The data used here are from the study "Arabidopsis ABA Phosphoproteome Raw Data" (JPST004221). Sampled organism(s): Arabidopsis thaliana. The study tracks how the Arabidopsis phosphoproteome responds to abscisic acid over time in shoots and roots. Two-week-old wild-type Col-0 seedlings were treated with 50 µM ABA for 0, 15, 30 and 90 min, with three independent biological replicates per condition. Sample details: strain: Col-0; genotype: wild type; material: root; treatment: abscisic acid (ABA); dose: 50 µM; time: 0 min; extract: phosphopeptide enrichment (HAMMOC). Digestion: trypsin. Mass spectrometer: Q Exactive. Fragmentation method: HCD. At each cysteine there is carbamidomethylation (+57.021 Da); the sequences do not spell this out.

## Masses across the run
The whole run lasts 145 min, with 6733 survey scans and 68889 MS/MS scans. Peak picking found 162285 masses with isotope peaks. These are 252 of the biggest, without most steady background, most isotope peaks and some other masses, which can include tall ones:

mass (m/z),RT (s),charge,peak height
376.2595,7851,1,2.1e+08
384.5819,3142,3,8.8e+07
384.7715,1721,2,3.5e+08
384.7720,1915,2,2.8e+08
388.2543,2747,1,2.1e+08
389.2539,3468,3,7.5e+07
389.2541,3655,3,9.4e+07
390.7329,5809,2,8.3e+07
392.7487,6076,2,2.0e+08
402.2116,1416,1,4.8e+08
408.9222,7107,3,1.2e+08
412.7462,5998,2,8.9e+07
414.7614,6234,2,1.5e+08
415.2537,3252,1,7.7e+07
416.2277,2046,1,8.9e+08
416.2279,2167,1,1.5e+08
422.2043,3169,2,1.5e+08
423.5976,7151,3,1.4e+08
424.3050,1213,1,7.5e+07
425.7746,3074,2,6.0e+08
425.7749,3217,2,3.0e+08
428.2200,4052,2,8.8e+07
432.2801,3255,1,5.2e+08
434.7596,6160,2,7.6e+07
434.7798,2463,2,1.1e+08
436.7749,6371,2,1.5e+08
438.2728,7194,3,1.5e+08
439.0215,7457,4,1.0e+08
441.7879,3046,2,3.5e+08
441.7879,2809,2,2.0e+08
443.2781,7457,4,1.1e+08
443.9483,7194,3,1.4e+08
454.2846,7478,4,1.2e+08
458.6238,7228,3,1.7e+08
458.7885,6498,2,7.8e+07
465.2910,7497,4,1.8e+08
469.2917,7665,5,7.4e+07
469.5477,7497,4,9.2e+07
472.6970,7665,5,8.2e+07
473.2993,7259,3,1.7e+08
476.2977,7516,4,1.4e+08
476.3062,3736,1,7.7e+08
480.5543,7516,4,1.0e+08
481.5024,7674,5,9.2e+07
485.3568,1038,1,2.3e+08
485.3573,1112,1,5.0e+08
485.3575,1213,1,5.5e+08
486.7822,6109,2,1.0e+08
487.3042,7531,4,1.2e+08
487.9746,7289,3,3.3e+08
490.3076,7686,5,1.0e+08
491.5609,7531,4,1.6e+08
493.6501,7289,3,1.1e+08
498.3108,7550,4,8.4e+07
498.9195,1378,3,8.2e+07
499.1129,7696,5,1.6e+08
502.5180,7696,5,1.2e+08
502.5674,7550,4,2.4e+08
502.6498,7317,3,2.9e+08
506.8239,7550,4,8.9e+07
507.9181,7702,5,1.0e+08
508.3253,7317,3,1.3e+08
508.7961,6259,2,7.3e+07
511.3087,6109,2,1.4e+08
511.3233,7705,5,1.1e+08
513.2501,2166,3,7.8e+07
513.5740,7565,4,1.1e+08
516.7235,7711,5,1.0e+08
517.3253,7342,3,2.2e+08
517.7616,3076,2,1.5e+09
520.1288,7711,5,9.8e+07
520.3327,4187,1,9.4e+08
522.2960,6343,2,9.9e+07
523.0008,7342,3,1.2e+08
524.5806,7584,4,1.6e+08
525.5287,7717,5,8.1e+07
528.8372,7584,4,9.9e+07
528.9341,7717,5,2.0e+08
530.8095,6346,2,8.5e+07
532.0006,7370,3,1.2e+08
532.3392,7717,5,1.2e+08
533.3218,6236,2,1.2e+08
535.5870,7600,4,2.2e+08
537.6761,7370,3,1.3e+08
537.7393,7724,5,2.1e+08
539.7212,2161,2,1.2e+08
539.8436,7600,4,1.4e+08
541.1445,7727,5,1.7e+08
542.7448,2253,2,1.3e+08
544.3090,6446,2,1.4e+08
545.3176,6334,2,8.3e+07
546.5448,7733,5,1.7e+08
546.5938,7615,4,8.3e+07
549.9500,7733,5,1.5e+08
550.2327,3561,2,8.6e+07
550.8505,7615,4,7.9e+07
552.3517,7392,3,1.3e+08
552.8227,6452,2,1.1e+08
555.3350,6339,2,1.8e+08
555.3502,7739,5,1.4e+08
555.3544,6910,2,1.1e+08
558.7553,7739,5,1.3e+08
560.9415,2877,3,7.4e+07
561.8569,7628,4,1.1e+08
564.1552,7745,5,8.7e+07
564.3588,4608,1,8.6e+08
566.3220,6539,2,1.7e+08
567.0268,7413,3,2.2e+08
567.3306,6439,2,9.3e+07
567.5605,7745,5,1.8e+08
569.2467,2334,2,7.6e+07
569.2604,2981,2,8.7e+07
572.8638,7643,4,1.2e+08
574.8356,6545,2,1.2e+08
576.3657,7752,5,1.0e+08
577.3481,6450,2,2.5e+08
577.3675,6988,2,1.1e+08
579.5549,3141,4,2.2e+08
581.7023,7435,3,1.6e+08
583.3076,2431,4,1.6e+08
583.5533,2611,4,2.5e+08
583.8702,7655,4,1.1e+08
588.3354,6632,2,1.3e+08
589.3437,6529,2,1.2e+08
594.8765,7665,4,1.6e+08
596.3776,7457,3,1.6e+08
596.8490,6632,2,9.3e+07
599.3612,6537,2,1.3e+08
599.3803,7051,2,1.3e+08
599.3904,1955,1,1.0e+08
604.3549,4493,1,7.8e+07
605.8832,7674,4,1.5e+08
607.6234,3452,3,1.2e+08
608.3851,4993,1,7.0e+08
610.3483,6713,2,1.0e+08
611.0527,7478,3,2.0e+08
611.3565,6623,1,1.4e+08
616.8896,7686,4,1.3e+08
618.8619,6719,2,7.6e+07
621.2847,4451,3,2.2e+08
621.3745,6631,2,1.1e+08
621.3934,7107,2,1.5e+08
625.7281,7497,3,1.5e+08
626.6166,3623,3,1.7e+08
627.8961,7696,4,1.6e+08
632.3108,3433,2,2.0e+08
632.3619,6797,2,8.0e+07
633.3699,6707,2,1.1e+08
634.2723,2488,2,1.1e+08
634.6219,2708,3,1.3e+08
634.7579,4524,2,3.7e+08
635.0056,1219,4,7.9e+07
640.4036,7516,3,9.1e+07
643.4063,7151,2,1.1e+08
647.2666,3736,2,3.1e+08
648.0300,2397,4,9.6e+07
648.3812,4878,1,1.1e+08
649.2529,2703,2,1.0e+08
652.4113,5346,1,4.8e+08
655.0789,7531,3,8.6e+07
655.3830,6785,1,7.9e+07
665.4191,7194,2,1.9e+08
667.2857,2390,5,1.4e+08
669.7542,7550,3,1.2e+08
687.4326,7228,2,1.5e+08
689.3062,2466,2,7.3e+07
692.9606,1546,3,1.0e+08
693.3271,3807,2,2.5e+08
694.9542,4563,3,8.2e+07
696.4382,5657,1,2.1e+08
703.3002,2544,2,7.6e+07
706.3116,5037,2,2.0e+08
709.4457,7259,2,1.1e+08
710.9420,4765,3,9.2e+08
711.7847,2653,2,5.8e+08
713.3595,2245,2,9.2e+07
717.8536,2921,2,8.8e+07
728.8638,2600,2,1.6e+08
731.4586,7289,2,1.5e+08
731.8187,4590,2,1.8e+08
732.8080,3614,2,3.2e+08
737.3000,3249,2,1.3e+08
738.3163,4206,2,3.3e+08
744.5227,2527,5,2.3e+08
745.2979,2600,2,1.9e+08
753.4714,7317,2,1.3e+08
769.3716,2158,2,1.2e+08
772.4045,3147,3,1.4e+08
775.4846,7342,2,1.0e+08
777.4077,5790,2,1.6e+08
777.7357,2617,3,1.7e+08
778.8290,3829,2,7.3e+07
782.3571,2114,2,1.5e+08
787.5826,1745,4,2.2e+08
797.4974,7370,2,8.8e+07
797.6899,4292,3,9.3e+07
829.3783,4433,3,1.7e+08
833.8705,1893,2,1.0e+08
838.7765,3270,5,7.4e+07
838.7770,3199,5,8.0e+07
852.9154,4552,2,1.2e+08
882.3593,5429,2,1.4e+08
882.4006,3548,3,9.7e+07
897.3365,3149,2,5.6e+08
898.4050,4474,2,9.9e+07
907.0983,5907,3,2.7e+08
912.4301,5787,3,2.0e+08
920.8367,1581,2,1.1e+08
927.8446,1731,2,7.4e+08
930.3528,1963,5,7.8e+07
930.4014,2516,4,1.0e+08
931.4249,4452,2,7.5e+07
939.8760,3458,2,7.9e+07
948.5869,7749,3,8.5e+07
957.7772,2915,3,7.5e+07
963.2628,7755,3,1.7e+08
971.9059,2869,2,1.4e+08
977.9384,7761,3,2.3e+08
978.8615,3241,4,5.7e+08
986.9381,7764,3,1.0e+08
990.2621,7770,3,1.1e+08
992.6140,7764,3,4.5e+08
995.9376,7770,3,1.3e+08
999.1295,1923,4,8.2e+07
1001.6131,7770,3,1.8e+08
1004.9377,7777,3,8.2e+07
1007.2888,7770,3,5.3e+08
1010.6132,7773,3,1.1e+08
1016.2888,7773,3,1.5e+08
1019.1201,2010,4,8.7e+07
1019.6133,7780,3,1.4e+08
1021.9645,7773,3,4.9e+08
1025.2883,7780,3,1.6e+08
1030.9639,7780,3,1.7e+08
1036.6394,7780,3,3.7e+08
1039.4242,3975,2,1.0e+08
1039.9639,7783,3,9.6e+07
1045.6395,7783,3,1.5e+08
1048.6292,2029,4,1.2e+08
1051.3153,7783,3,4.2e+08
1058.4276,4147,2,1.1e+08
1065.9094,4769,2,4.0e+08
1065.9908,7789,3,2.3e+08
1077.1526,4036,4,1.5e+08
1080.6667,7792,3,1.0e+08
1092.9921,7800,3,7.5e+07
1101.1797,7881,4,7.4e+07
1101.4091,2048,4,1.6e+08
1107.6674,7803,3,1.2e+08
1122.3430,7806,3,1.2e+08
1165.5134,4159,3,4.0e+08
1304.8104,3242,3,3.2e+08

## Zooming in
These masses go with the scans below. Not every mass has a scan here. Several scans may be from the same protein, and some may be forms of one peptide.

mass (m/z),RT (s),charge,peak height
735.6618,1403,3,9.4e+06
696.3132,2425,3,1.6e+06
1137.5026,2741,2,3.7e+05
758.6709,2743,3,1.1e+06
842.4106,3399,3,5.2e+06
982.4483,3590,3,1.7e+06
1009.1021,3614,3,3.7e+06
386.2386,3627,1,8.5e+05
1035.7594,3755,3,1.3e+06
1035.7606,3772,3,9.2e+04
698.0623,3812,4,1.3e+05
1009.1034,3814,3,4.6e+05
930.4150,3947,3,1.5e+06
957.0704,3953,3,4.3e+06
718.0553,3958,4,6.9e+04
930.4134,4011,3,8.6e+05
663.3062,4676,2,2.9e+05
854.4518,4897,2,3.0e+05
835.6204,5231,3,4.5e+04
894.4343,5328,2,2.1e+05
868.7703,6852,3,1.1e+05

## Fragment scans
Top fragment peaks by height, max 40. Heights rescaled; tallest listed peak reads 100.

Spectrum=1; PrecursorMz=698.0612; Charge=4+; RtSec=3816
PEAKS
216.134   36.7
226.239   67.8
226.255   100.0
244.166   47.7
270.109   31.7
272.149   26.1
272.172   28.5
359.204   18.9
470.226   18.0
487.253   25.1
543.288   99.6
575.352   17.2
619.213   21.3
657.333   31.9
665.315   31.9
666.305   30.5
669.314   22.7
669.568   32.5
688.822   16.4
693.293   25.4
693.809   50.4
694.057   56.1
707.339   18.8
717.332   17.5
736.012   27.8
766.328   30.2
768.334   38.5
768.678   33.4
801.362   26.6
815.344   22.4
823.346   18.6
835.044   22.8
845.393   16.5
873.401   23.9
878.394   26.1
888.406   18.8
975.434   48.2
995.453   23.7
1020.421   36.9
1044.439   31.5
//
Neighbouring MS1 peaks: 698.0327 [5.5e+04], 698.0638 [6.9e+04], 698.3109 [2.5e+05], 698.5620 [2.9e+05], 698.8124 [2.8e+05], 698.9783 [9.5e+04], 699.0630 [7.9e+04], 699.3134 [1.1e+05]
Best candidate: EASANEASLPQS[Phospho]PEPVSASEANPSPSR (25%) or EASANEASLPQSPEPVSAS[Phospho]EANPSPSR (20%) or EASANEASLPQSPEPVS[Phospho]ASEANPSPSR (10%)
These differ only in where the modification sits.
Ion assignments (best match): 270.109 (b3-H2O+) | 272.149 (y5++) | 359.204 (y3+) | 543.288 (y5+) | 619.213 (int PQS[Phospho]PE) | 657.333 (y6+) | 693.809 (prec-NH3++++) | 694.057 (prec-NH3++++ 13C) | 873.401 (b9+)

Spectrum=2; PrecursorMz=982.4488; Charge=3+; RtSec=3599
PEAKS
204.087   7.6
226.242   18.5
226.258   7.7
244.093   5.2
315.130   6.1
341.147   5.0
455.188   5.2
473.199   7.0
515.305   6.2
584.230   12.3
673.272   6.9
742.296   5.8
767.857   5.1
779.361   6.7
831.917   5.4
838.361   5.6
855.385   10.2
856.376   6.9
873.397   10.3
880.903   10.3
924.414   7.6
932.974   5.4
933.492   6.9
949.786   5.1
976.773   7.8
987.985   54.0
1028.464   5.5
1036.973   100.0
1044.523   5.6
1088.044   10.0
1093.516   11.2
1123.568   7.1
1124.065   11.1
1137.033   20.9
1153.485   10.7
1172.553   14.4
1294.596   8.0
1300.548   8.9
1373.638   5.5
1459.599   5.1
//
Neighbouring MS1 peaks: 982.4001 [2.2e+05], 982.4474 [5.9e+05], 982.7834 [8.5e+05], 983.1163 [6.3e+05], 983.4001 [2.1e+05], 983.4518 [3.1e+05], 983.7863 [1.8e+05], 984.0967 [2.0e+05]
Best candidate: EASANEASLPQSPEPVSASEANPS[Phospho]PSRR (75%) or EASANEASLPQSPEPVS[Phospho]ASEANPSPSRR (5%) or EASANEASLPQSPEPVSAS[Phospho]EANPSPSRR (5%)
These differ only in where the modification sits.
Ion assignments (best match): 244.093 (int NE) | 315.130 (int ANE) | 341.147 (b4-H2O+) | 455.188 (b5-H2O+) | 473.199 (b5+) | 515.305 (y4+) | 584.230 (b6-H2O+) | 673.272 (b7+) | 742.296 (b8-H2O+) | 767.857 (y14++) | 779.361 (y6+) | 831.917 (y16-H3PO4++) | 855.385 (b9-H2O+) | 856.376 (b9-NH3+) | 873.397 (b9+) | 880.903 (y16++) | 924.414 (y17++) | 949.786 (prec-H3PO4+++) | 976.773 (prec-NH3+++) | 987.985 (y19-H3PO4++) | 1028.464 (y19-NH3++) | 1036.973 (y19++) | 1044.523 (y20-H3PO4++) | 1088.044 (y21-H3PO4++) | 1093.516 (y20++) | 1123.568 (y22-H3PO4++) | 1124.065 (y22-H3PO4++ 13C) | 1137.033 (y21++) | 1172.553 (y22++)

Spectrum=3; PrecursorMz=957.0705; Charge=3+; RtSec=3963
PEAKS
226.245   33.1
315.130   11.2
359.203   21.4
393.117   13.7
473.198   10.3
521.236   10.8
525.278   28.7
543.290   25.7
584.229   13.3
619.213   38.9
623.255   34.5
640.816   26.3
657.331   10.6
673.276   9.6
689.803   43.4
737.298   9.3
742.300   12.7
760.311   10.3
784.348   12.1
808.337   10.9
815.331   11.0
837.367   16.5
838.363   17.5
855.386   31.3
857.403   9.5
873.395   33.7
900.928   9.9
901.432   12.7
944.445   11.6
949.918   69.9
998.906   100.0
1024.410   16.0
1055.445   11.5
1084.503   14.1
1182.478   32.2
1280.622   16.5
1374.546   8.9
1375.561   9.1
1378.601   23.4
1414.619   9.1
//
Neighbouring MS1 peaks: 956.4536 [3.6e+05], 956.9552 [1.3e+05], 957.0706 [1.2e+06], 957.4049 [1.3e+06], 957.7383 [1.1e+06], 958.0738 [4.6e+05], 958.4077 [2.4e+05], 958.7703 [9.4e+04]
Best candidate: EASANEASLPQS[Phospho]PEPVSASEANPS[Phospho]PSR (85%)
Ion assignments: 315.130 (int ANE) | 359.203 (y3+) | 393.117 (int PQS[Phospho]) | 473.198 (b5+) | 525.278 (y5-H3PO4+) | 584.229 (b6-H2O+) | 619.213 (int PQS[Phospho]PE) | 623.255 (y5+) | 640.816 (y13-H3PO4++) | 673.276 (b7+) | 689.803 (y13++) | 737.298 (y6+) | 742.300 (b8-H2O+) | 760.311 (b8+) | 808.337 (y7+) | 837.367 (y16-H3PO4++) | 855.386 (b9-H2O+) | 873.395 (b9+) | 949.918 (y18-H3PO4++) | 998.906 (y18++) | 1024.410 (y9+) | 1055.445 (y19++) | 1084.503 (y11-H3PO4+) | 1182.478 (y11+) | 1280.622 (y13-H3PO4+) | 1378.601 (y13+)

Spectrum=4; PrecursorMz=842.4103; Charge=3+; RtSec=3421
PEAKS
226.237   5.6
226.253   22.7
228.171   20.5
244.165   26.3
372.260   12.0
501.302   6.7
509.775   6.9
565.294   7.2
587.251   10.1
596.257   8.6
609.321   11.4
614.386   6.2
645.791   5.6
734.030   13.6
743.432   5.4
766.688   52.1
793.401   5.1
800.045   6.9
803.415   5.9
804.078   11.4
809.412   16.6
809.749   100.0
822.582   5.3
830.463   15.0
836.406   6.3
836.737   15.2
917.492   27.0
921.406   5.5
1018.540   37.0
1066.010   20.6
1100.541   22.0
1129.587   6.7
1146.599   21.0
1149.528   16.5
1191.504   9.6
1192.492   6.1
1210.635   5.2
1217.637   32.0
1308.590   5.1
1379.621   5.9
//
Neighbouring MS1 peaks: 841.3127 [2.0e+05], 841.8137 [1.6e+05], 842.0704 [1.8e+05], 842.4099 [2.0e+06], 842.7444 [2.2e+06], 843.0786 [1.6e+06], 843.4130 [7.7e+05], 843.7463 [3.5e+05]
Best candidate: KVPSS[Phospho]NLDNSSVAQTSSELEKPK (60%) or KVPS[Phospho]SNLDNSSVAQTSSELEKPK (35%)
These differ only in where the modification sits.
Ion assignments (best match): 228.171 (b2+) | 244.165 (y2+) | 372.260 (y3+) | 501.302 (y4+) | 509.775 (y9++) | 565.294 (y10-NH3++) | 596.257 (b11-H2O++) | 609.321 (y11++) | 614.386 (y5+) | 645.791 (b12-H2O++) | 743.432 (y6+) | 766.688 (y21+++) | 809.749 (prec-H3PO4+++) | 830.463 (y7+) | 836.406 (prec-H2O+++) | 836.737 (prec-NH3+++) | 917.492 (y8+) | 921.406 (b8+) | 1018.540 (y9+) | 1100.541 (y21-H3PO4++) | 1146.599 (y10+) | 1149.528 (y21++) | 1191.504 (b11-H2O+) | 1192.492 (b11-NH3+) | 1217.637 (y11+) | 1308.590 (b12+) | 1379.621 (b13+)

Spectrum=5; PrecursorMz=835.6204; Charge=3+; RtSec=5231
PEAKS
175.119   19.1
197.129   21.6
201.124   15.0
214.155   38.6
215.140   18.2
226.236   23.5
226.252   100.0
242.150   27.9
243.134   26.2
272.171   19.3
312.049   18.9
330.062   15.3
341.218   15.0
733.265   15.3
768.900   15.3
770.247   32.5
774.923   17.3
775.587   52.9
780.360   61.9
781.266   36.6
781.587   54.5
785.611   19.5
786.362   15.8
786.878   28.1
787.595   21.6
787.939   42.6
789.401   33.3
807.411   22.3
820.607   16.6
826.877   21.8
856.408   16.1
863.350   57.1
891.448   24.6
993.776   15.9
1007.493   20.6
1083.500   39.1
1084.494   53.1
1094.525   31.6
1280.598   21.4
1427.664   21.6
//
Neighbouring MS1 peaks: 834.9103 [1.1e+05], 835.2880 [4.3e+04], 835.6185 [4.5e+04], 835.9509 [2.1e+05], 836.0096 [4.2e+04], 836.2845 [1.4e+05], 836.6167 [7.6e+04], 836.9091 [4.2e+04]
Best candidate: none found

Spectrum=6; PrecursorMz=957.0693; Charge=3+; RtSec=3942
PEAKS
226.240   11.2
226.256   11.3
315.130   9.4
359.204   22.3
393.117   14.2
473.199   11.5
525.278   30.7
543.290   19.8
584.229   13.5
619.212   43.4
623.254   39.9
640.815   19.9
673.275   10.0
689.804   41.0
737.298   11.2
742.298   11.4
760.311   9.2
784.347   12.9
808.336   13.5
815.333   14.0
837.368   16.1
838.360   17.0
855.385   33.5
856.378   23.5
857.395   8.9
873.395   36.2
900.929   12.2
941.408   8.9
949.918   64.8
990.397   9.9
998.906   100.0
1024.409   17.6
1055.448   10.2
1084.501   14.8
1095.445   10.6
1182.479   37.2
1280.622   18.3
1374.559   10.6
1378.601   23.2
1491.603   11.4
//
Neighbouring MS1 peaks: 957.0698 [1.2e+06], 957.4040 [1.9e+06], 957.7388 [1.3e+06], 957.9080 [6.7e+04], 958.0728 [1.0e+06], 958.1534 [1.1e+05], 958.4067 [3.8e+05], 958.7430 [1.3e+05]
Same precursor as scan 3 and at about the same time. Recurring here: scan 3's y6+, y7+, y9+, y11+, y13+, y13++, y18++ and y19++.
Best candidate: EASANEASLPQS[Phospho]PEPVSASEANPS[Phospho]PSR (98%)
Ion assignments: 315.130 (int ANE) | 359.204 (y3+) | 393.117 (int PQS[Phospho]) | 473.199 (b5+) | 525.278 (y5-H3PO4+) | 584.229 (b6-H2O+) | 619.212 (int PQS[Phospho]PE) | 623.254 (y5+) | 640.815 (y13-H3PO4++) | 673.275 (b7+) | 689.804 (y13++) | 737.298 (y6+) | 742.298 (b8-H2O+) | 760.311 (b8+) | 808.336 (y7+) | 837.368 (y16-H3PO4++) | 855.385 (b9-H2O+) | 873.395 (b9+) | 949.918 (y18-H3PO4++) | 990.397 (y18-NH3++) | 998.906 (y18++) | 1024.409 (y9+) | 1055.448 (y19++) | 1084.501 (y11-H3PO4+) | 1095.445 (y10+) | 1182.479 (y11+) | 1280.622 (y13-H3PO4+) | 1378.601 (y13+) | 1491.603 (b14+)

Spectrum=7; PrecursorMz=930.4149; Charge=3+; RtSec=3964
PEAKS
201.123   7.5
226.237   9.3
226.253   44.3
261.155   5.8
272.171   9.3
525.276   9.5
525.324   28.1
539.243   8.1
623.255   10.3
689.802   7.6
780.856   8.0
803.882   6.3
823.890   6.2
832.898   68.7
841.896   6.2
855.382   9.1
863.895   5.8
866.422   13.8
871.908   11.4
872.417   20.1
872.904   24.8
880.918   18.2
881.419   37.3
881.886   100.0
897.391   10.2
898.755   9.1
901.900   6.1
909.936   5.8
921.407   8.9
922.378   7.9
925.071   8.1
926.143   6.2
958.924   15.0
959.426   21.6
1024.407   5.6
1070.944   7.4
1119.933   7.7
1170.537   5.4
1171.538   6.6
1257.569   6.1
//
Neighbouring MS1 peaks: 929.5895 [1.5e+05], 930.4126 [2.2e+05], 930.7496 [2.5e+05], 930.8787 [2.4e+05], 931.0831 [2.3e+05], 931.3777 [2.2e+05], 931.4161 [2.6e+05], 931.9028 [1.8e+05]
Best candidate: EASANEASLPQSPEPVSASEANPS[Phospho]PSR (45%) or EASANEASLPQSPEPVSASEANPSPS[Phospho]R (15%)
These differ only in where the modification sits.
Ion assignments (best match): 525.276 (y5-H3PO4+) | 623.255 (y5+) | 689.802 (y13++) | 855.382 (b9-H2O+) | 901.900 (y17-NH3++) | 909.936 (y18-H3PO4++) | 958.924 (y18++) | 959.426 (y18++ 13C) | 1024.407 (y9+)

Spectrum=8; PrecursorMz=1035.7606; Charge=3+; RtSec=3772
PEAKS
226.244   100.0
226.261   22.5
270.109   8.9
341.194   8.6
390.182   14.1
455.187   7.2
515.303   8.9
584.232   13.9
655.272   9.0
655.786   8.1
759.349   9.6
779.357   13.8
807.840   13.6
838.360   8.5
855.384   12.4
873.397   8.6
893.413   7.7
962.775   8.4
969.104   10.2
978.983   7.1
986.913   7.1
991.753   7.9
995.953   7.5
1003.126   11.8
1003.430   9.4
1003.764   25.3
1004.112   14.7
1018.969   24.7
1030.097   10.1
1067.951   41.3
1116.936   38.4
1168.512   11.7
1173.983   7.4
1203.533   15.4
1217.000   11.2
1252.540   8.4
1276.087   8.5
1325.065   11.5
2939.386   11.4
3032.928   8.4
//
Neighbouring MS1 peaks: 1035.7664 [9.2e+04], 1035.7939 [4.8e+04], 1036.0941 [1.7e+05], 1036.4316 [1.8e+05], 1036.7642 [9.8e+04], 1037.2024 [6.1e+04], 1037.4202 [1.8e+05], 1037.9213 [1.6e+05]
Best candidate: EASANEASLPQS[Phospho]PEPVS[Phospho]ASEANPS[Phospho]PSRR (40%) or EASANEASLPQS[Phospho]PEPVSAS[Phospho]EANPS[Phospho]PSRR (35%)
These differ only in where the modification sits.
Ion assignments (best match): 270.109 (b3-H2O+) | 341.194 (y6-H3PO4++) | 390.182 (y6++) | 455.187 (b5-H2O+) | 515.303 (y4+) | 584.232 (b6-H2O+) | 655.272 (b7-H2O+) | 779.357 (y6+) | 807.840 (y14++) | 855.384 (b9-H2O+) | 873.397 (b9+) | 1067.951 (y19-H3PO4++) | 1116.936 (y19++) | 1203.533 (y22-H3PO4++) | 1217.000 (y21++) | 1325.065 (y24-H3PO4++)

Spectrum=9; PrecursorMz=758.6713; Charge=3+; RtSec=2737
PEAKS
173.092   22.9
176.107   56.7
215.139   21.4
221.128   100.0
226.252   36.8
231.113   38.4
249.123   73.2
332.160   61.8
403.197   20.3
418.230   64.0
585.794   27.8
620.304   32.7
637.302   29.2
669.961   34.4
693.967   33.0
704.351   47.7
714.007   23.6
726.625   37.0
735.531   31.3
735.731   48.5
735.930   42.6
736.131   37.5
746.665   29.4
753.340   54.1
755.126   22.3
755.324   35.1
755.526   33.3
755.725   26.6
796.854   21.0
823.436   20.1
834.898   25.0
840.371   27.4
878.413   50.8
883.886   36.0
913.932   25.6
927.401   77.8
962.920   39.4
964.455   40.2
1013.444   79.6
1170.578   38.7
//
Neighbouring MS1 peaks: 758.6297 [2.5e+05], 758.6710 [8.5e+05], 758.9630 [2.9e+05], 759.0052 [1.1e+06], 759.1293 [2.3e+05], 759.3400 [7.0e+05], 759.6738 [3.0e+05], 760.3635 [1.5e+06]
Best candidate: FTTASSSSPAS[Phospho]PSYYNKPSSK (99%)
Ion assignments: 173.092 (int TA) | 221.128 (a2+) | 231.113 (b2-H2O+) | 249.123 (b2+) | 332.160 (b3-H2O+) | 403.197 (b4-H2O+) | 418.230 (y4+) | 585.794 (y10++) | 620.304 (y11-H3PO4++) | 704.351 (y13-H3PO4++) | 753.340 (y13++) | 796.854 (y14++) | 823.436 (y7+) | 834.898 (y16-H3PO4++) | 840.371 (y15++) | 878.413 (y17-H3PO4++) | 883.886 (y16++) | 913.932 (y18-H3PO4++) | 927.401 (y17++) | 962.920 (y18++) | 964.455 (y19-H3PO4++) | 1013.444 (y19++) | 1170.578 (y10+)

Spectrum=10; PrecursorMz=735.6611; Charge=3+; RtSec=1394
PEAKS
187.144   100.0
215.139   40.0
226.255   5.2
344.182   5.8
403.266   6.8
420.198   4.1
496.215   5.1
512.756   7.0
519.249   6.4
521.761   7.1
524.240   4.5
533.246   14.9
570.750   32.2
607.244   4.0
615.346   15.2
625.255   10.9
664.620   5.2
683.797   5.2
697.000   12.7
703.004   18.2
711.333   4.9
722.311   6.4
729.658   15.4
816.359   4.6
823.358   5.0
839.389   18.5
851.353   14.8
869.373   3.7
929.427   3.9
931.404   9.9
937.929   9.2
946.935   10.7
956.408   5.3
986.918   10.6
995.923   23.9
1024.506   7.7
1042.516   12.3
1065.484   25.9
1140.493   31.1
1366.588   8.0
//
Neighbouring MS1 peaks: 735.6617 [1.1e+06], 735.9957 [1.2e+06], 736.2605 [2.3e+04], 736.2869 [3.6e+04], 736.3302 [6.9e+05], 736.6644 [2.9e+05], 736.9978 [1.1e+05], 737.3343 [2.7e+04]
Best candidate: TLETEHQPEPSSSS[Phospho]PDQKK (75%) or TLETEHQPEPSSS[Phospho]SPDQKK (15%) or TLETEHQPEPSS[Phospho]SSPDQKK (10%)
These differ only in where the modification sits.
Ion assignments (best match): 187.144 (a2+) | 215.139 (b2+) | 344.182 (b3+) | 403.266 (y3+) | 420.198 (b7++) | 496.215 (int TEHQ) | 521.761 (y10-H3PO4++) | 524.240 (b9-H2O++) | 533.246 (b9++) | 570.750 (y10++) | 615.346 (y5+) | 683.797 (y12++) | 703.004 (prec-H3PO4+++) | 711.333 (b6+) | 729.658 (prec-H2O+++) | 816.359 (y14++) | 839.389 (b7+) | 869.373 (y7+) | 931.404 (y16++) | 946.935 (y17-H3PO4++) | 956.408 (y8+) | 986.918 (y17-H2O++) | 995.923 (y17++) | 1042.516 (y10-H3PO4+) | 1065.484 (b9+) | 1140.493 (y10+) | 1366.588 (y12+)

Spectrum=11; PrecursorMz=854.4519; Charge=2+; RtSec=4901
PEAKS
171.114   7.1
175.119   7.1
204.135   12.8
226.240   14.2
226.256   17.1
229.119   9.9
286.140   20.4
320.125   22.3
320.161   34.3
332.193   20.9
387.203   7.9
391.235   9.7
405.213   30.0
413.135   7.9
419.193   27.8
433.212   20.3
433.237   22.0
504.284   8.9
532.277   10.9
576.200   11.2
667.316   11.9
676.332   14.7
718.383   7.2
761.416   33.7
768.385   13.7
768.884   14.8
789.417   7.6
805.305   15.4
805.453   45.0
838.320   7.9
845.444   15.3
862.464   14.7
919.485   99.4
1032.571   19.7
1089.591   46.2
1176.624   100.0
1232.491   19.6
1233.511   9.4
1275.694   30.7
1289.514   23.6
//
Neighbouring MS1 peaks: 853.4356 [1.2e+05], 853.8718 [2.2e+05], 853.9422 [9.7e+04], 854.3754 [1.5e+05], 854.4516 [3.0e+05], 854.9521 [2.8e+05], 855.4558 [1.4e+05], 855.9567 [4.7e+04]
Best candidate: IDGFVSGIGTGGTITGAGK (99%)
Ion assignments: 171.114 (int GI) | 204.135 (y2+) | 229.119 (b2+) | 286.140 (b3+) | 320.125 (int DGF) | 332.193 (y4+) | 405.213 (a4+) | 419.193 (int DGFV) | 433.212 (b4+) | 433.237 (y5+) | 504.284 (a5+) | 532.277 (b5+) | 676.332 (b7+) | 761.416 (y9+) | 789.417 (b8+) | 845.444 (prec-H2O++) | 862.464 (y10+) | 919.485 (y11+) | 1032.571 (y12+) | 1089.591 (y13+) | 1176.624 (y14+) | 1275.694 (y15+)

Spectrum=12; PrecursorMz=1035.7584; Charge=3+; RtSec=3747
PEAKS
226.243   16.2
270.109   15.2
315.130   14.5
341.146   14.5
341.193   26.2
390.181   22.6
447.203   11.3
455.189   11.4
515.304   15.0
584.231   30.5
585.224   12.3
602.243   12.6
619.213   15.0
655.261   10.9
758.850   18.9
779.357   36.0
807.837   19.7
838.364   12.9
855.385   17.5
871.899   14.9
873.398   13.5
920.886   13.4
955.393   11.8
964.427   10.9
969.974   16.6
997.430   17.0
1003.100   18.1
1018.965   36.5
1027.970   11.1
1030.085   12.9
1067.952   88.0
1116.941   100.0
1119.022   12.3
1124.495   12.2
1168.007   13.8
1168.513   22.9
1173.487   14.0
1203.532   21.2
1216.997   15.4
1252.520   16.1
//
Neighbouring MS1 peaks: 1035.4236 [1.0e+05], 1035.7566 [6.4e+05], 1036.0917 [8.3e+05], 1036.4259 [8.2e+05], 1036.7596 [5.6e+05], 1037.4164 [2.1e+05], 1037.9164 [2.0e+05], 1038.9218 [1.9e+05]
Best candidate: EASANEASLPQS[Phospho]PEPVS[Phospho]ASEANPS[Phospho]PSRR (50%) or EASANEASLPQS[Phospho]PEPVSAS[Phospho]EANPS[Phospho]PSRR (40%)
These differ only in where the modification sits.
Ion assignments (best match): 270.109 (b3-H2O+) | 315.130 (int ANE) | 341.146 (b4-H2O+) | 341.193 (y6-H3PO4++) | 390.181 (y6++) | 447.203 (y7++) | 455.189 (b5-H2O+) | 515.304 (y4+) | 584.231 (b6-H2O+) | 602.243 (b6+) | 619.213 (int PQS[Phospho]PE) | 655.261 (b7-H2O+) | 758.850 (y14-H3PO4++) | 779.357 (y6+) | 807.837 (y14++) | 855.385 (b9-H2O+) | 871.899 (y16-H3PO4++) | 873.398 (b9+) | 920.886 (y16++) | 955.393 (y17-H3PO4++) | 964.427 (y8+) | 1003.100 (prec-H3PO4+++) | 1030.085 (prec-NH3+++) | 1067.952 (y19-H3PO4++) | 1116.941 (y19++) | 1124.495 (y20-H3PO4++) | 1168.007 (y21-H3PO4++) | 1168.513 (y21-H3PO4++ 13C) | 1173.487 (y20++) | 1203.532 (y22-H3PO4++) | 1216.997 (y21++) | 1252.520 (y22++)

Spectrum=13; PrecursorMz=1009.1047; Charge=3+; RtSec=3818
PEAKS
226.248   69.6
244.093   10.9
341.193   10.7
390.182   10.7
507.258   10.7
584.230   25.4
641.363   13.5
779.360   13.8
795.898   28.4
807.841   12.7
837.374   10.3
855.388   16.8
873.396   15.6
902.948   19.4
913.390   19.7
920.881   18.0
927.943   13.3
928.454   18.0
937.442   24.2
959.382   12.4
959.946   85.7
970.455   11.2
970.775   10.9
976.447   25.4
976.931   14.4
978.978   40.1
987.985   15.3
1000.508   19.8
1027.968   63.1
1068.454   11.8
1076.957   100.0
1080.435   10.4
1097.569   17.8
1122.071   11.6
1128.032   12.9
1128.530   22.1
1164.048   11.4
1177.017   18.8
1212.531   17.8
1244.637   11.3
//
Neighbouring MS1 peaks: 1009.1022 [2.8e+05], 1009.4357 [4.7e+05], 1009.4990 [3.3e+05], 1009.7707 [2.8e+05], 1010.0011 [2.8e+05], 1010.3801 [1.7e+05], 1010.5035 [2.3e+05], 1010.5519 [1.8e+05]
Best candidate: EASANEASLPQSPEPVSAS[Phospho]EANPS[Phospho]PSRR (35%) or EASANEASLPQSPEPVS[Phospho]ASEANPS[Phospho]PSRR (35%) or EASANEASLPQSPEPVSAS[Phospho]EANPSPS[Phospho]RR (10%) or EASANEASLPQSPEPVS[Phospho]ASEANPSPS[Phospho]RR (10%)
These differ only in where the modification sits.
Ion assignments (best match): 244.093 (int NE) | 341.193 (y6-H3PO4++) | 390.182 (y6++) | 584.230 (b6-H2O+) | 779.360 (y6+) | 807.841 (y14++) | 855.388 (b9-H2O+) | 873.396 (b9+) | 920.881 (y16++) | 970.455 (b10+) | 976.447 (prec-H3PO4+++) | 1027.968 (y19-H3PO4++) | 1068.454 (y19-NH3++) | 1076.957 (y19++) | 1128.032 (y21-H3PO4++) | 1128.530 (y21-H3PO4++ 13C) | 1177.017 (y21++) | 1212.531 (y22++)

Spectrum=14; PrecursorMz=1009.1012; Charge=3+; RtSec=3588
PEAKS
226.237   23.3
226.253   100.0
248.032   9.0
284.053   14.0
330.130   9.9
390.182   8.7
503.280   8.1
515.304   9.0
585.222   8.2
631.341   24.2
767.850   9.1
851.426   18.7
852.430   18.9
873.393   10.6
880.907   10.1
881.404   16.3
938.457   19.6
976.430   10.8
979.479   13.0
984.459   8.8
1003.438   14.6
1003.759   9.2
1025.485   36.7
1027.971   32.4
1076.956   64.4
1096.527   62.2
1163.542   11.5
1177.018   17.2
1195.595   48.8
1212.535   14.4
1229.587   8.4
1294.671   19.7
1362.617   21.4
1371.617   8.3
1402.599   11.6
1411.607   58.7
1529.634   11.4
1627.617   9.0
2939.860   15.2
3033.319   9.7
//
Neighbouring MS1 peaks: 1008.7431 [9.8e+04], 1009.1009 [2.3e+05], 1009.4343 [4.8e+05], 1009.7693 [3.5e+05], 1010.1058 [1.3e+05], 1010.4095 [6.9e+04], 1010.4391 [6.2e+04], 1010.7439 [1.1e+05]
Relative to scan 3, the neutral mass is about 156.09 Da heavier. Recurring here: scan 3's b9+. Moved by the same mass, divided by the ion's charge: scan 3's y3+ to 515.304 (y4+ here), y13++ to 767.850 (y14++ here), y18++ to 1076.956 (y19++ here).
Best candidate: EASANEASLPQS[Phospho]PEPVSASEANPS[Phospho]PSRR (80%)
Ion assignments: 390.182 (y6++) | 515.304 (y4+) | 585.222 (b6-NH3+) | 767.850 (y14++) | 873.393 (b9+) | 880.907 (y16++) | 881.404 (y16++ 13C) | 1003.438 (prec-NH3+++) | 1027.971 (y19-H3PO4++) | 1076.956 (y19++) | 1163.542 (y22-H3PO4++) | 1177.018 (y21++) | 1212.535 (y22++)

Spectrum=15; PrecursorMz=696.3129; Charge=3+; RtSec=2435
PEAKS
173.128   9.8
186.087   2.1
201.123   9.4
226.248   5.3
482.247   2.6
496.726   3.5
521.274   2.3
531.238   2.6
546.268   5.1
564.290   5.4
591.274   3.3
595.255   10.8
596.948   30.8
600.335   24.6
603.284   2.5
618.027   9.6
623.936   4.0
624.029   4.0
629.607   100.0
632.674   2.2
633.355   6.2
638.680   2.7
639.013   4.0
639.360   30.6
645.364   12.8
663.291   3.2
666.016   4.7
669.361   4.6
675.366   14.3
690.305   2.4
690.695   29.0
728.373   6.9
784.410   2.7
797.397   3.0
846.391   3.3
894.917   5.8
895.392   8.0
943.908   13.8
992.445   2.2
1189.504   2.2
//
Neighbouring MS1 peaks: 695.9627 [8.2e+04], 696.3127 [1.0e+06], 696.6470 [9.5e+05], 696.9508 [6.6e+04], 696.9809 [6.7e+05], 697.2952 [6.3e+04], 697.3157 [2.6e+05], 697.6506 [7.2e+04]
Best candidate: VTPPQYNKS[Phospho]PNT[Phospho]PPTSAK (85%)
Ion assignments: 173.128 (a2+) | 201.123 (b2+) | 496.726 (y9++) | 531.238 (y10-H3PO4++) | 600.335 (y6+) | 629.607 (y16+++) | 663.291 (y17+++) | 690.305 (prec-H2O+++) | 728.373 (int PPQYNK) | 846.391 (y15-H3PO4++) | 894.917 (y16-H3PO4++) | 895.392 (y8+) | 943.908 (y16++) | 992.445 (y9+)

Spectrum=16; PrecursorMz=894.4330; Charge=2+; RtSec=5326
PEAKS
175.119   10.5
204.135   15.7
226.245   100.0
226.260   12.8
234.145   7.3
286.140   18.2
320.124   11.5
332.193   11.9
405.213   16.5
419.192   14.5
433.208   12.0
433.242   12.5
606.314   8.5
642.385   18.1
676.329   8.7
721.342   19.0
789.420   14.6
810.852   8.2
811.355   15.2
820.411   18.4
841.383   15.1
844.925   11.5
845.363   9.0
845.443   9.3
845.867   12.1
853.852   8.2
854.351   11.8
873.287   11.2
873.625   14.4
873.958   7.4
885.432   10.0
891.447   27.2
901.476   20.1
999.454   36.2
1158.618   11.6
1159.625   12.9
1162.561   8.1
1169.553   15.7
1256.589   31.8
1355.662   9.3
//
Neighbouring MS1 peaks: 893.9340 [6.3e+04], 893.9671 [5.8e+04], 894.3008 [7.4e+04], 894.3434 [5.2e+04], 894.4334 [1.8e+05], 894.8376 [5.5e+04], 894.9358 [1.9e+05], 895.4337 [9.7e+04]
Compared with scan 11, the neutral mass is about 79.96 Da heavier. The peaks in common include scan 11's b3+, b4+, b7+, b8+, y2+, y4+ and y5+. Moved by the same mass: that scan's y9+ to 841.383, y11+ to 999.454, y13+ to 1169.553, y14+ to 1256.589, y15+ to 1355.662.
Best candidate: IDGFVSGIGTGGT[Phospho]ITGAGK (90%)
Ion assignments: 204.135 (y2+) | 286.140 (b3+) | 320.124 (int DGF) | 332.193 (y4+) | 405.213 (a4+) | 419.192 (int DGFV) | 433.208 (b4+) | 433.242 (y5+) | 676.329 (b7+) | 789.420 (b8+) | 841.383 (y9+) | 845.443 (prec-H3PO4++) | 885.432 (prec-H2O++) | 901.476 (y11-H3PO4+) | 999.454 (y11+) | 1158.618 (y14-H3PO4+) | 1159.625 (y14-H3PO4+ 13C) | 1169.553 (y13+) | 1256.589 (y14+) | 1355.662 (y15+)

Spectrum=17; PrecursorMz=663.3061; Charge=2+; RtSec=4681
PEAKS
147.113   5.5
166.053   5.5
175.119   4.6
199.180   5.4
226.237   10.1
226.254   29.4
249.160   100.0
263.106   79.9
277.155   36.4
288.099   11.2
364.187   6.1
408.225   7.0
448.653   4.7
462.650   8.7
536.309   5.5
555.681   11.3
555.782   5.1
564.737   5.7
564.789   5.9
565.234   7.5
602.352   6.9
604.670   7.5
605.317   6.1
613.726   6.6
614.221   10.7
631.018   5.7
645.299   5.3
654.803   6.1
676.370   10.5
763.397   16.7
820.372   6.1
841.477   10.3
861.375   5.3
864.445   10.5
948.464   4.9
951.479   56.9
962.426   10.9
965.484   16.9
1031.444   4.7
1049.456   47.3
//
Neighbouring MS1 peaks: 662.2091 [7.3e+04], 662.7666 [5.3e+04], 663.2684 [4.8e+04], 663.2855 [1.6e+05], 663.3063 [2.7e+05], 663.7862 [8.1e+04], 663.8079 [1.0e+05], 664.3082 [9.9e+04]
Best candidate: YLSTSAS[Phospho]FLEK (75%) or YLSTS[Phospho]ASFLEK (20%)
These differ only in where the modification sits.
Ion assignments (best match): 147.113 (y1+) | 249.160 (a2+) | 277.155 (b2+) | 364.187 (b3+) | 536.309 (y4+) | 676.370 (y6-H3PO4+) | 763.397 (y7-H3PO4+) | 861.375 (y7+) | 864.445 (y8-H3PO4+) | 951.479 (y9-H3PO4+) | 962.426 (y8+) | 1031.444 (y9-H2O+) | 1049.456 (y9+)

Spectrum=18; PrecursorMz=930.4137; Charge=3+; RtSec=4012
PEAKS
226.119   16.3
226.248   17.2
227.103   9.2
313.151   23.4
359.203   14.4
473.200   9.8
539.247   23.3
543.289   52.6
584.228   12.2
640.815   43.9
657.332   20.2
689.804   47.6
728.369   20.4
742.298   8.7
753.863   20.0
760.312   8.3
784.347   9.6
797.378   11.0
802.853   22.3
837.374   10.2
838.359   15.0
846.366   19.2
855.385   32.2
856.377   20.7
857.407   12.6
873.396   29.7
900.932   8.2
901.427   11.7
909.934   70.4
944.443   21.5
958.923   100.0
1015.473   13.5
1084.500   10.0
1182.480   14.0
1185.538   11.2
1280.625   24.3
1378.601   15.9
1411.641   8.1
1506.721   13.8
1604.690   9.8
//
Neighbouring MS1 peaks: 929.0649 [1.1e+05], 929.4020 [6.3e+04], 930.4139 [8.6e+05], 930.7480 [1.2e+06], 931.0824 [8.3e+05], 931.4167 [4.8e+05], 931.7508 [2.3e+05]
Against scan 6, the neutral mass is about 79.97 Da lighter. The peaks in common include that scan's b5+, b8+, b9+, y3+, y11+, y13+ and y13++. Moved by the same mass: scan 6's b14+ to 1411.641, y5+ to 543.289, y6+ to 657.332, y7+ to 728.369, y9+ to 944.443.
Best candidate: EASANEASLPQSPEPVS[Phospho]ASEANPSPSR (99%)
Ion assignments: 226.119 (int PQ) | 227.103 (int PE) | 313.151 (int PQS) | 359.203 (y3+) | 473.200 (b5+) | 539.247 (int PQSPE) | 543.289 (y5+) | 584.228 (b6-H2O+) | 640.815 (y13-H3PO4++) | 657.332 (y6+) | 689.804 (y13++) | 728.369 (y7+) | 742.298 (b8-H2O+) | 753.863 (y15-H3PO4++) | 760.312 (b8+) | 797.378 (y16-H3PO4++) | 802.853 (y15++) | 846.366 (y16++) | 855.385 (b9-H2O+) | 857.407 (y8+) | 873.396 (b9+) | 909.934 (y18-H3PO4++) | 944.443 (y9+) | 958.923 (y18++) | 1015.473 (y10+) | 1084.500 (y11-H3PO4+) | 1182.480 (y11+) | 1185.538 (b12+) | 1280.625 (y13-H3PO4+) | 1378.601 (y13+) | 1411.641 (b14+) | 1506.721 (y15-H3PO4+) | 1604.690 (y15+)

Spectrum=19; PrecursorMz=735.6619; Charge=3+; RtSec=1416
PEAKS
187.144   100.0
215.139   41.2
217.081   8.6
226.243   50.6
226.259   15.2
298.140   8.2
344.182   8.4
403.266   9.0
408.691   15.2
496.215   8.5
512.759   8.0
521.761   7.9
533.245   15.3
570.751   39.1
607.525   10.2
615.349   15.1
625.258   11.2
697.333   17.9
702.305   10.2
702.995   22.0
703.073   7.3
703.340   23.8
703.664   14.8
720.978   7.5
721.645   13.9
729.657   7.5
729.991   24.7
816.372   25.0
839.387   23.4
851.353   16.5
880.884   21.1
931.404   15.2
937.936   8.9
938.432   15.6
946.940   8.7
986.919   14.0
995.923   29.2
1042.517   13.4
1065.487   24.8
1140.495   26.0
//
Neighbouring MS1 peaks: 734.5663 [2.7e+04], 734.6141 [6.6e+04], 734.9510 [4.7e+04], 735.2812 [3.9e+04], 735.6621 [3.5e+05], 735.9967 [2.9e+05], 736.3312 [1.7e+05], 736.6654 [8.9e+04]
Best candidate: TLETEHQPEPSSSS[Phospho]PDQKK (55%) or TLETEHQPEPSS[Phospho]SSPDQKK (15%) or TLETEHQPEPSSS[Phospho]SPDQKK (15%) or TLETEHQPEPS[Phospho]SSSPDQKK (5%)
These differ only in where the modification sits.
Ion assignments (best match): 187.144 (a2+) | 215.139 (b2+) | 344.182 (b3+) | 403.266 (y3+) | 496.215 (int TEHQ) | 521.761 (y10-H3PO4++) | 533.245 (b9++) | 570.751 (y10++) | 615.349 (y5+) | 729.657 (prec-H2O+++) | 729.991 (prec-NH3+++) | 839.387 (b7+) | 880.884 (y15++) | 931.404 (y16++) | 946.940 (y17-H3PO4++) | 986.919 (y17-H2O++) | 995.923 (y17++) | 1042.517 (y10-H3PO4+) | 1065.487 (b9+) | 1140.495 (y10+)

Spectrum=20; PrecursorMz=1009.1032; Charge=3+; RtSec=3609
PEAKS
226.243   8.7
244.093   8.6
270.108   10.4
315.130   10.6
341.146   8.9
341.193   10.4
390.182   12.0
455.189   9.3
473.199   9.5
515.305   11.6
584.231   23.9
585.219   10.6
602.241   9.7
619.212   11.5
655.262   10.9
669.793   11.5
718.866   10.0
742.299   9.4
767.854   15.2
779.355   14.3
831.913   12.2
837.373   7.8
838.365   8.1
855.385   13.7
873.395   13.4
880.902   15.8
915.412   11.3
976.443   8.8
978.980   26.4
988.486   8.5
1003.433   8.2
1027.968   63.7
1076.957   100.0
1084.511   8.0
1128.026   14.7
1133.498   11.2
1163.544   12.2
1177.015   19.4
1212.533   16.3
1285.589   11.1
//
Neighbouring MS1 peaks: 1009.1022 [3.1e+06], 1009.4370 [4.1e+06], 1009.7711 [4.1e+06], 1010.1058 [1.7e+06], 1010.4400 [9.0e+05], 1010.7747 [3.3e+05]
Compared with scan 3, this peptide measures about 156.10 Da heavier. The peaks in common include scan 3's b5+ and b9+. Shifted by that mass, divided by the ion's charge: that scan's y3+ to 515.305 (y4+ here), y5+ to 779.355 (y6+ here), y13++ to 767.854 (y14++ here), y18++ to 1076.957 (y19++ here), y19++ to 1133.498 (y20++ here).
Best candidate: EASANEASLPQS[Phospho]PEPVSASEANPS[Phospho]PSRR (90%)
Ion assignments: 244.093 (int NE) | 270.108 (b3-H2O+) | 315.130 (int ANE) | 341.146 (b4-H2O+) | 341.193 (y6-H3PO4++) | 390.182 (y6++) | 455.189 (b5-H2O+) | 473.199 (b5+) | 515.305 (y4+) | 584.231 (b6-H2O+) | 585.219 (b6-NH3+) | 602.241 (b6+) | 619.212 (int PQS[Phospho]PE) | 655.262 (b7-H2O+) | 669.793 (y12++) | 718.866 (y14-H3PO4++) | 742.299 (b8-H2O+) | 767.854 (y14++) | 779.355 (y6+) | 831.913 (y16-H3PO4++) | 855.385 (b9-H2O+) | 873.395 (b9+) | 880.902 (y16++) | 915.412 (y17-H3PO4++) | 976.443 (prec-H3PO4+++) | 1003.433 (prec-NH3+++) | 1027.968 (y19-H3PO4++) | 1076.957 (y19++) | 1084.511 (y20-H3PO4++) | 1128.026 (y21-H3PO4++) | 1133.498 (y20++) | 1163.544 (y22-H3PO4++) | 1177.015 (y21++) | 1212.533 (y22++)

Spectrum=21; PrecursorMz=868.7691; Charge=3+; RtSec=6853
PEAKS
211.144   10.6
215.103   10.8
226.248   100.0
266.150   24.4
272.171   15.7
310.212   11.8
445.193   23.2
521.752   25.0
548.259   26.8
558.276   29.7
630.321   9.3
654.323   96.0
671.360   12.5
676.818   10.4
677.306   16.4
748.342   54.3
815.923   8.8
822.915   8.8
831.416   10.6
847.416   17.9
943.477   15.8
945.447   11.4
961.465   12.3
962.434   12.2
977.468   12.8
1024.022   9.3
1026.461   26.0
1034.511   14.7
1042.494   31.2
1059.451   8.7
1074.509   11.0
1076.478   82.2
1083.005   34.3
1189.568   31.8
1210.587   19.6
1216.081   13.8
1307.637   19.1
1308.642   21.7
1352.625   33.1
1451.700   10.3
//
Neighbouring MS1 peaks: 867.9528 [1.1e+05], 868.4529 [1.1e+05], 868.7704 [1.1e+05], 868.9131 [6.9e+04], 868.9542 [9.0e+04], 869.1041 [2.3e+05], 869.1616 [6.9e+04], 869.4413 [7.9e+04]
Best candidate: DVTELIGNTPLVYLNN[Deamidated]VAEGCVGR (75%) or DVTELIGNTPLVYLN[Deamidated]NVAEGCVGR (25%)
These differ only in where the modification sits.
Ion assignments (best match): 211.144 (int PL) | 215.103 (b2+) | 310.212 (int PLV) | 445.193 (b4+) | 548.259 (y5+) | 558.276 (b5+) | 671.360 (b6+) | 676.818 (y12++) | 677.306 (y6+) | 748.342 (y7+) | 822.915 (y15-NH3++) | 831.416 (y15++) | 847.416 (y8+) | 943.477 (b9+) | 962.434 (y9+) | 1024.022 (y19++) | 1059.451 (y10-NH3+) | 1076.478 (y10+) | 1189.568 (y11+) | 1352.625 (y12+) | 1451.700 (y13+)

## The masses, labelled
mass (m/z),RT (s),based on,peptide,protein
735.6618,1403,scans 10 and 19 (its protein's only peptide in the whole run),TLETEHQPEPSSSS[Phospho]PDQKK (site uncertain),At5g13200 (rests on one peptide)
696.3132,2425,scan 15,VTPPQYNKS[Phospho]PNT[Phospho]PPTSAK,GT-1
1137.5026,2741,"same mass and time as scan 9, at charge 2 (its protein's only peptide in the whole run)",FTTASSSSPAS[Phospho]PSYYNKPSSK,B3GALT12 (rests on one peptide)
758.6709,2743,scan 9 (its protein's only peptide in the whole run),FTTASSSSPAS[Phospho]PSYYNKPSSK,B3GALT12 (rests on one peptide)
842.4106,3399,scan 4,KVPSS[Phospho]NLDNSSVAQTSSELEKPK (site uncertain),IQD30
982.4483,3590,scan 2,EASANEASLPQSPEPVSASEANPS[Phospho]PSRR (site uncertain),DEGP9
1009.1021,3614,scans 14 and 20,EASANEASLPQS[Phospho]PEPVSASEANPS[Phospho]PSRR,DEGP9
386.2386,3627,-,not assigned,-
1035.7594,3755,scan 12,EASANEASLPQS[Phospho]PEPVS[Phospho]ASEANPS[Phospho]PSRR (site uncertain),DEGP9
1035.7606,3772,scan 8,EASANEASLPQS[Phospho]PEPVS[Phospho]ASEANPS[Phospho]PSRR (only a guess),"DEGP9, if the peptide is right"
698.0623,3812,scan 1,EASANEASLPQS[Phospho]PEPVSASEANPSPSR (only a guess),"DEGP9, if the peptide is right"
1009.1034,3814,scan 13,EASANEASLPQSPEPVSAS[Phospho]EANPS[Phospho]PSRR (site uncertain),DEGP9
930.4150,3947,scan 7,EASANEASLPQSPEPVSASEANPS[Phospho]PSR (only a guess),"DEGP9, if the peptide is right"
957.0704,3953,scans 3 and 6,EASANEASLPQS[Phospho]PEPVSASEANPS[Phospho]PSR,DEGP9
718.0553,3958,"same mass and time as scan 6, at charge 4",EASANEASLPQS[Phospho]PEPVSASEANPS[Phospho]PSR,DEGP9
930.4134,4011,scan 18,EASANEASLPQSPEPVS[Phospho]ASEANPSPSR,DEGP9
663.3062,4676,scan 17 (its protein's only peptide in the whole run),YLSTSAS[Phospho]FLEK (site uncertain),NAKR1 (rests on one peptide)
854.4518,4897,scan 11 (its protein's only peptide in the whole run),IDGFVSGIGTGGTITGAGK,OASA1 (rests on one peptide)
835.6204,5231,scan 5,not assigned,-
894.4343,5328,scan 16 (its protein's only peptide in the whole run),IDGFVSGIGTGGT[Phospho]ITGAGK,OASA1 (rests on one peptide)
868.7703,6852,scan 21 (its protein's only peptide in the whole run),DVTELIGNTPLVYLNN[Deamidated]VAEGCVGR (site uncertain),OASA1 (rests on one peptide)

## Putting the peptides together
- Scans 2, 3, 6, 12, 13, 18 and 20: 2 peptides of Protease Do-like 9 (DEGP9, Q9FL12). These scans cover residues 28-55 of its 592 residues. Scans 1, 7, 8 and 14 may belong here too.
- Scans 11, 16 and 21: 2 peptides of Cysteine synthase 1 (OASA1, P47998). These scans cover residues 8-31 and 173-191 of its 322 residues.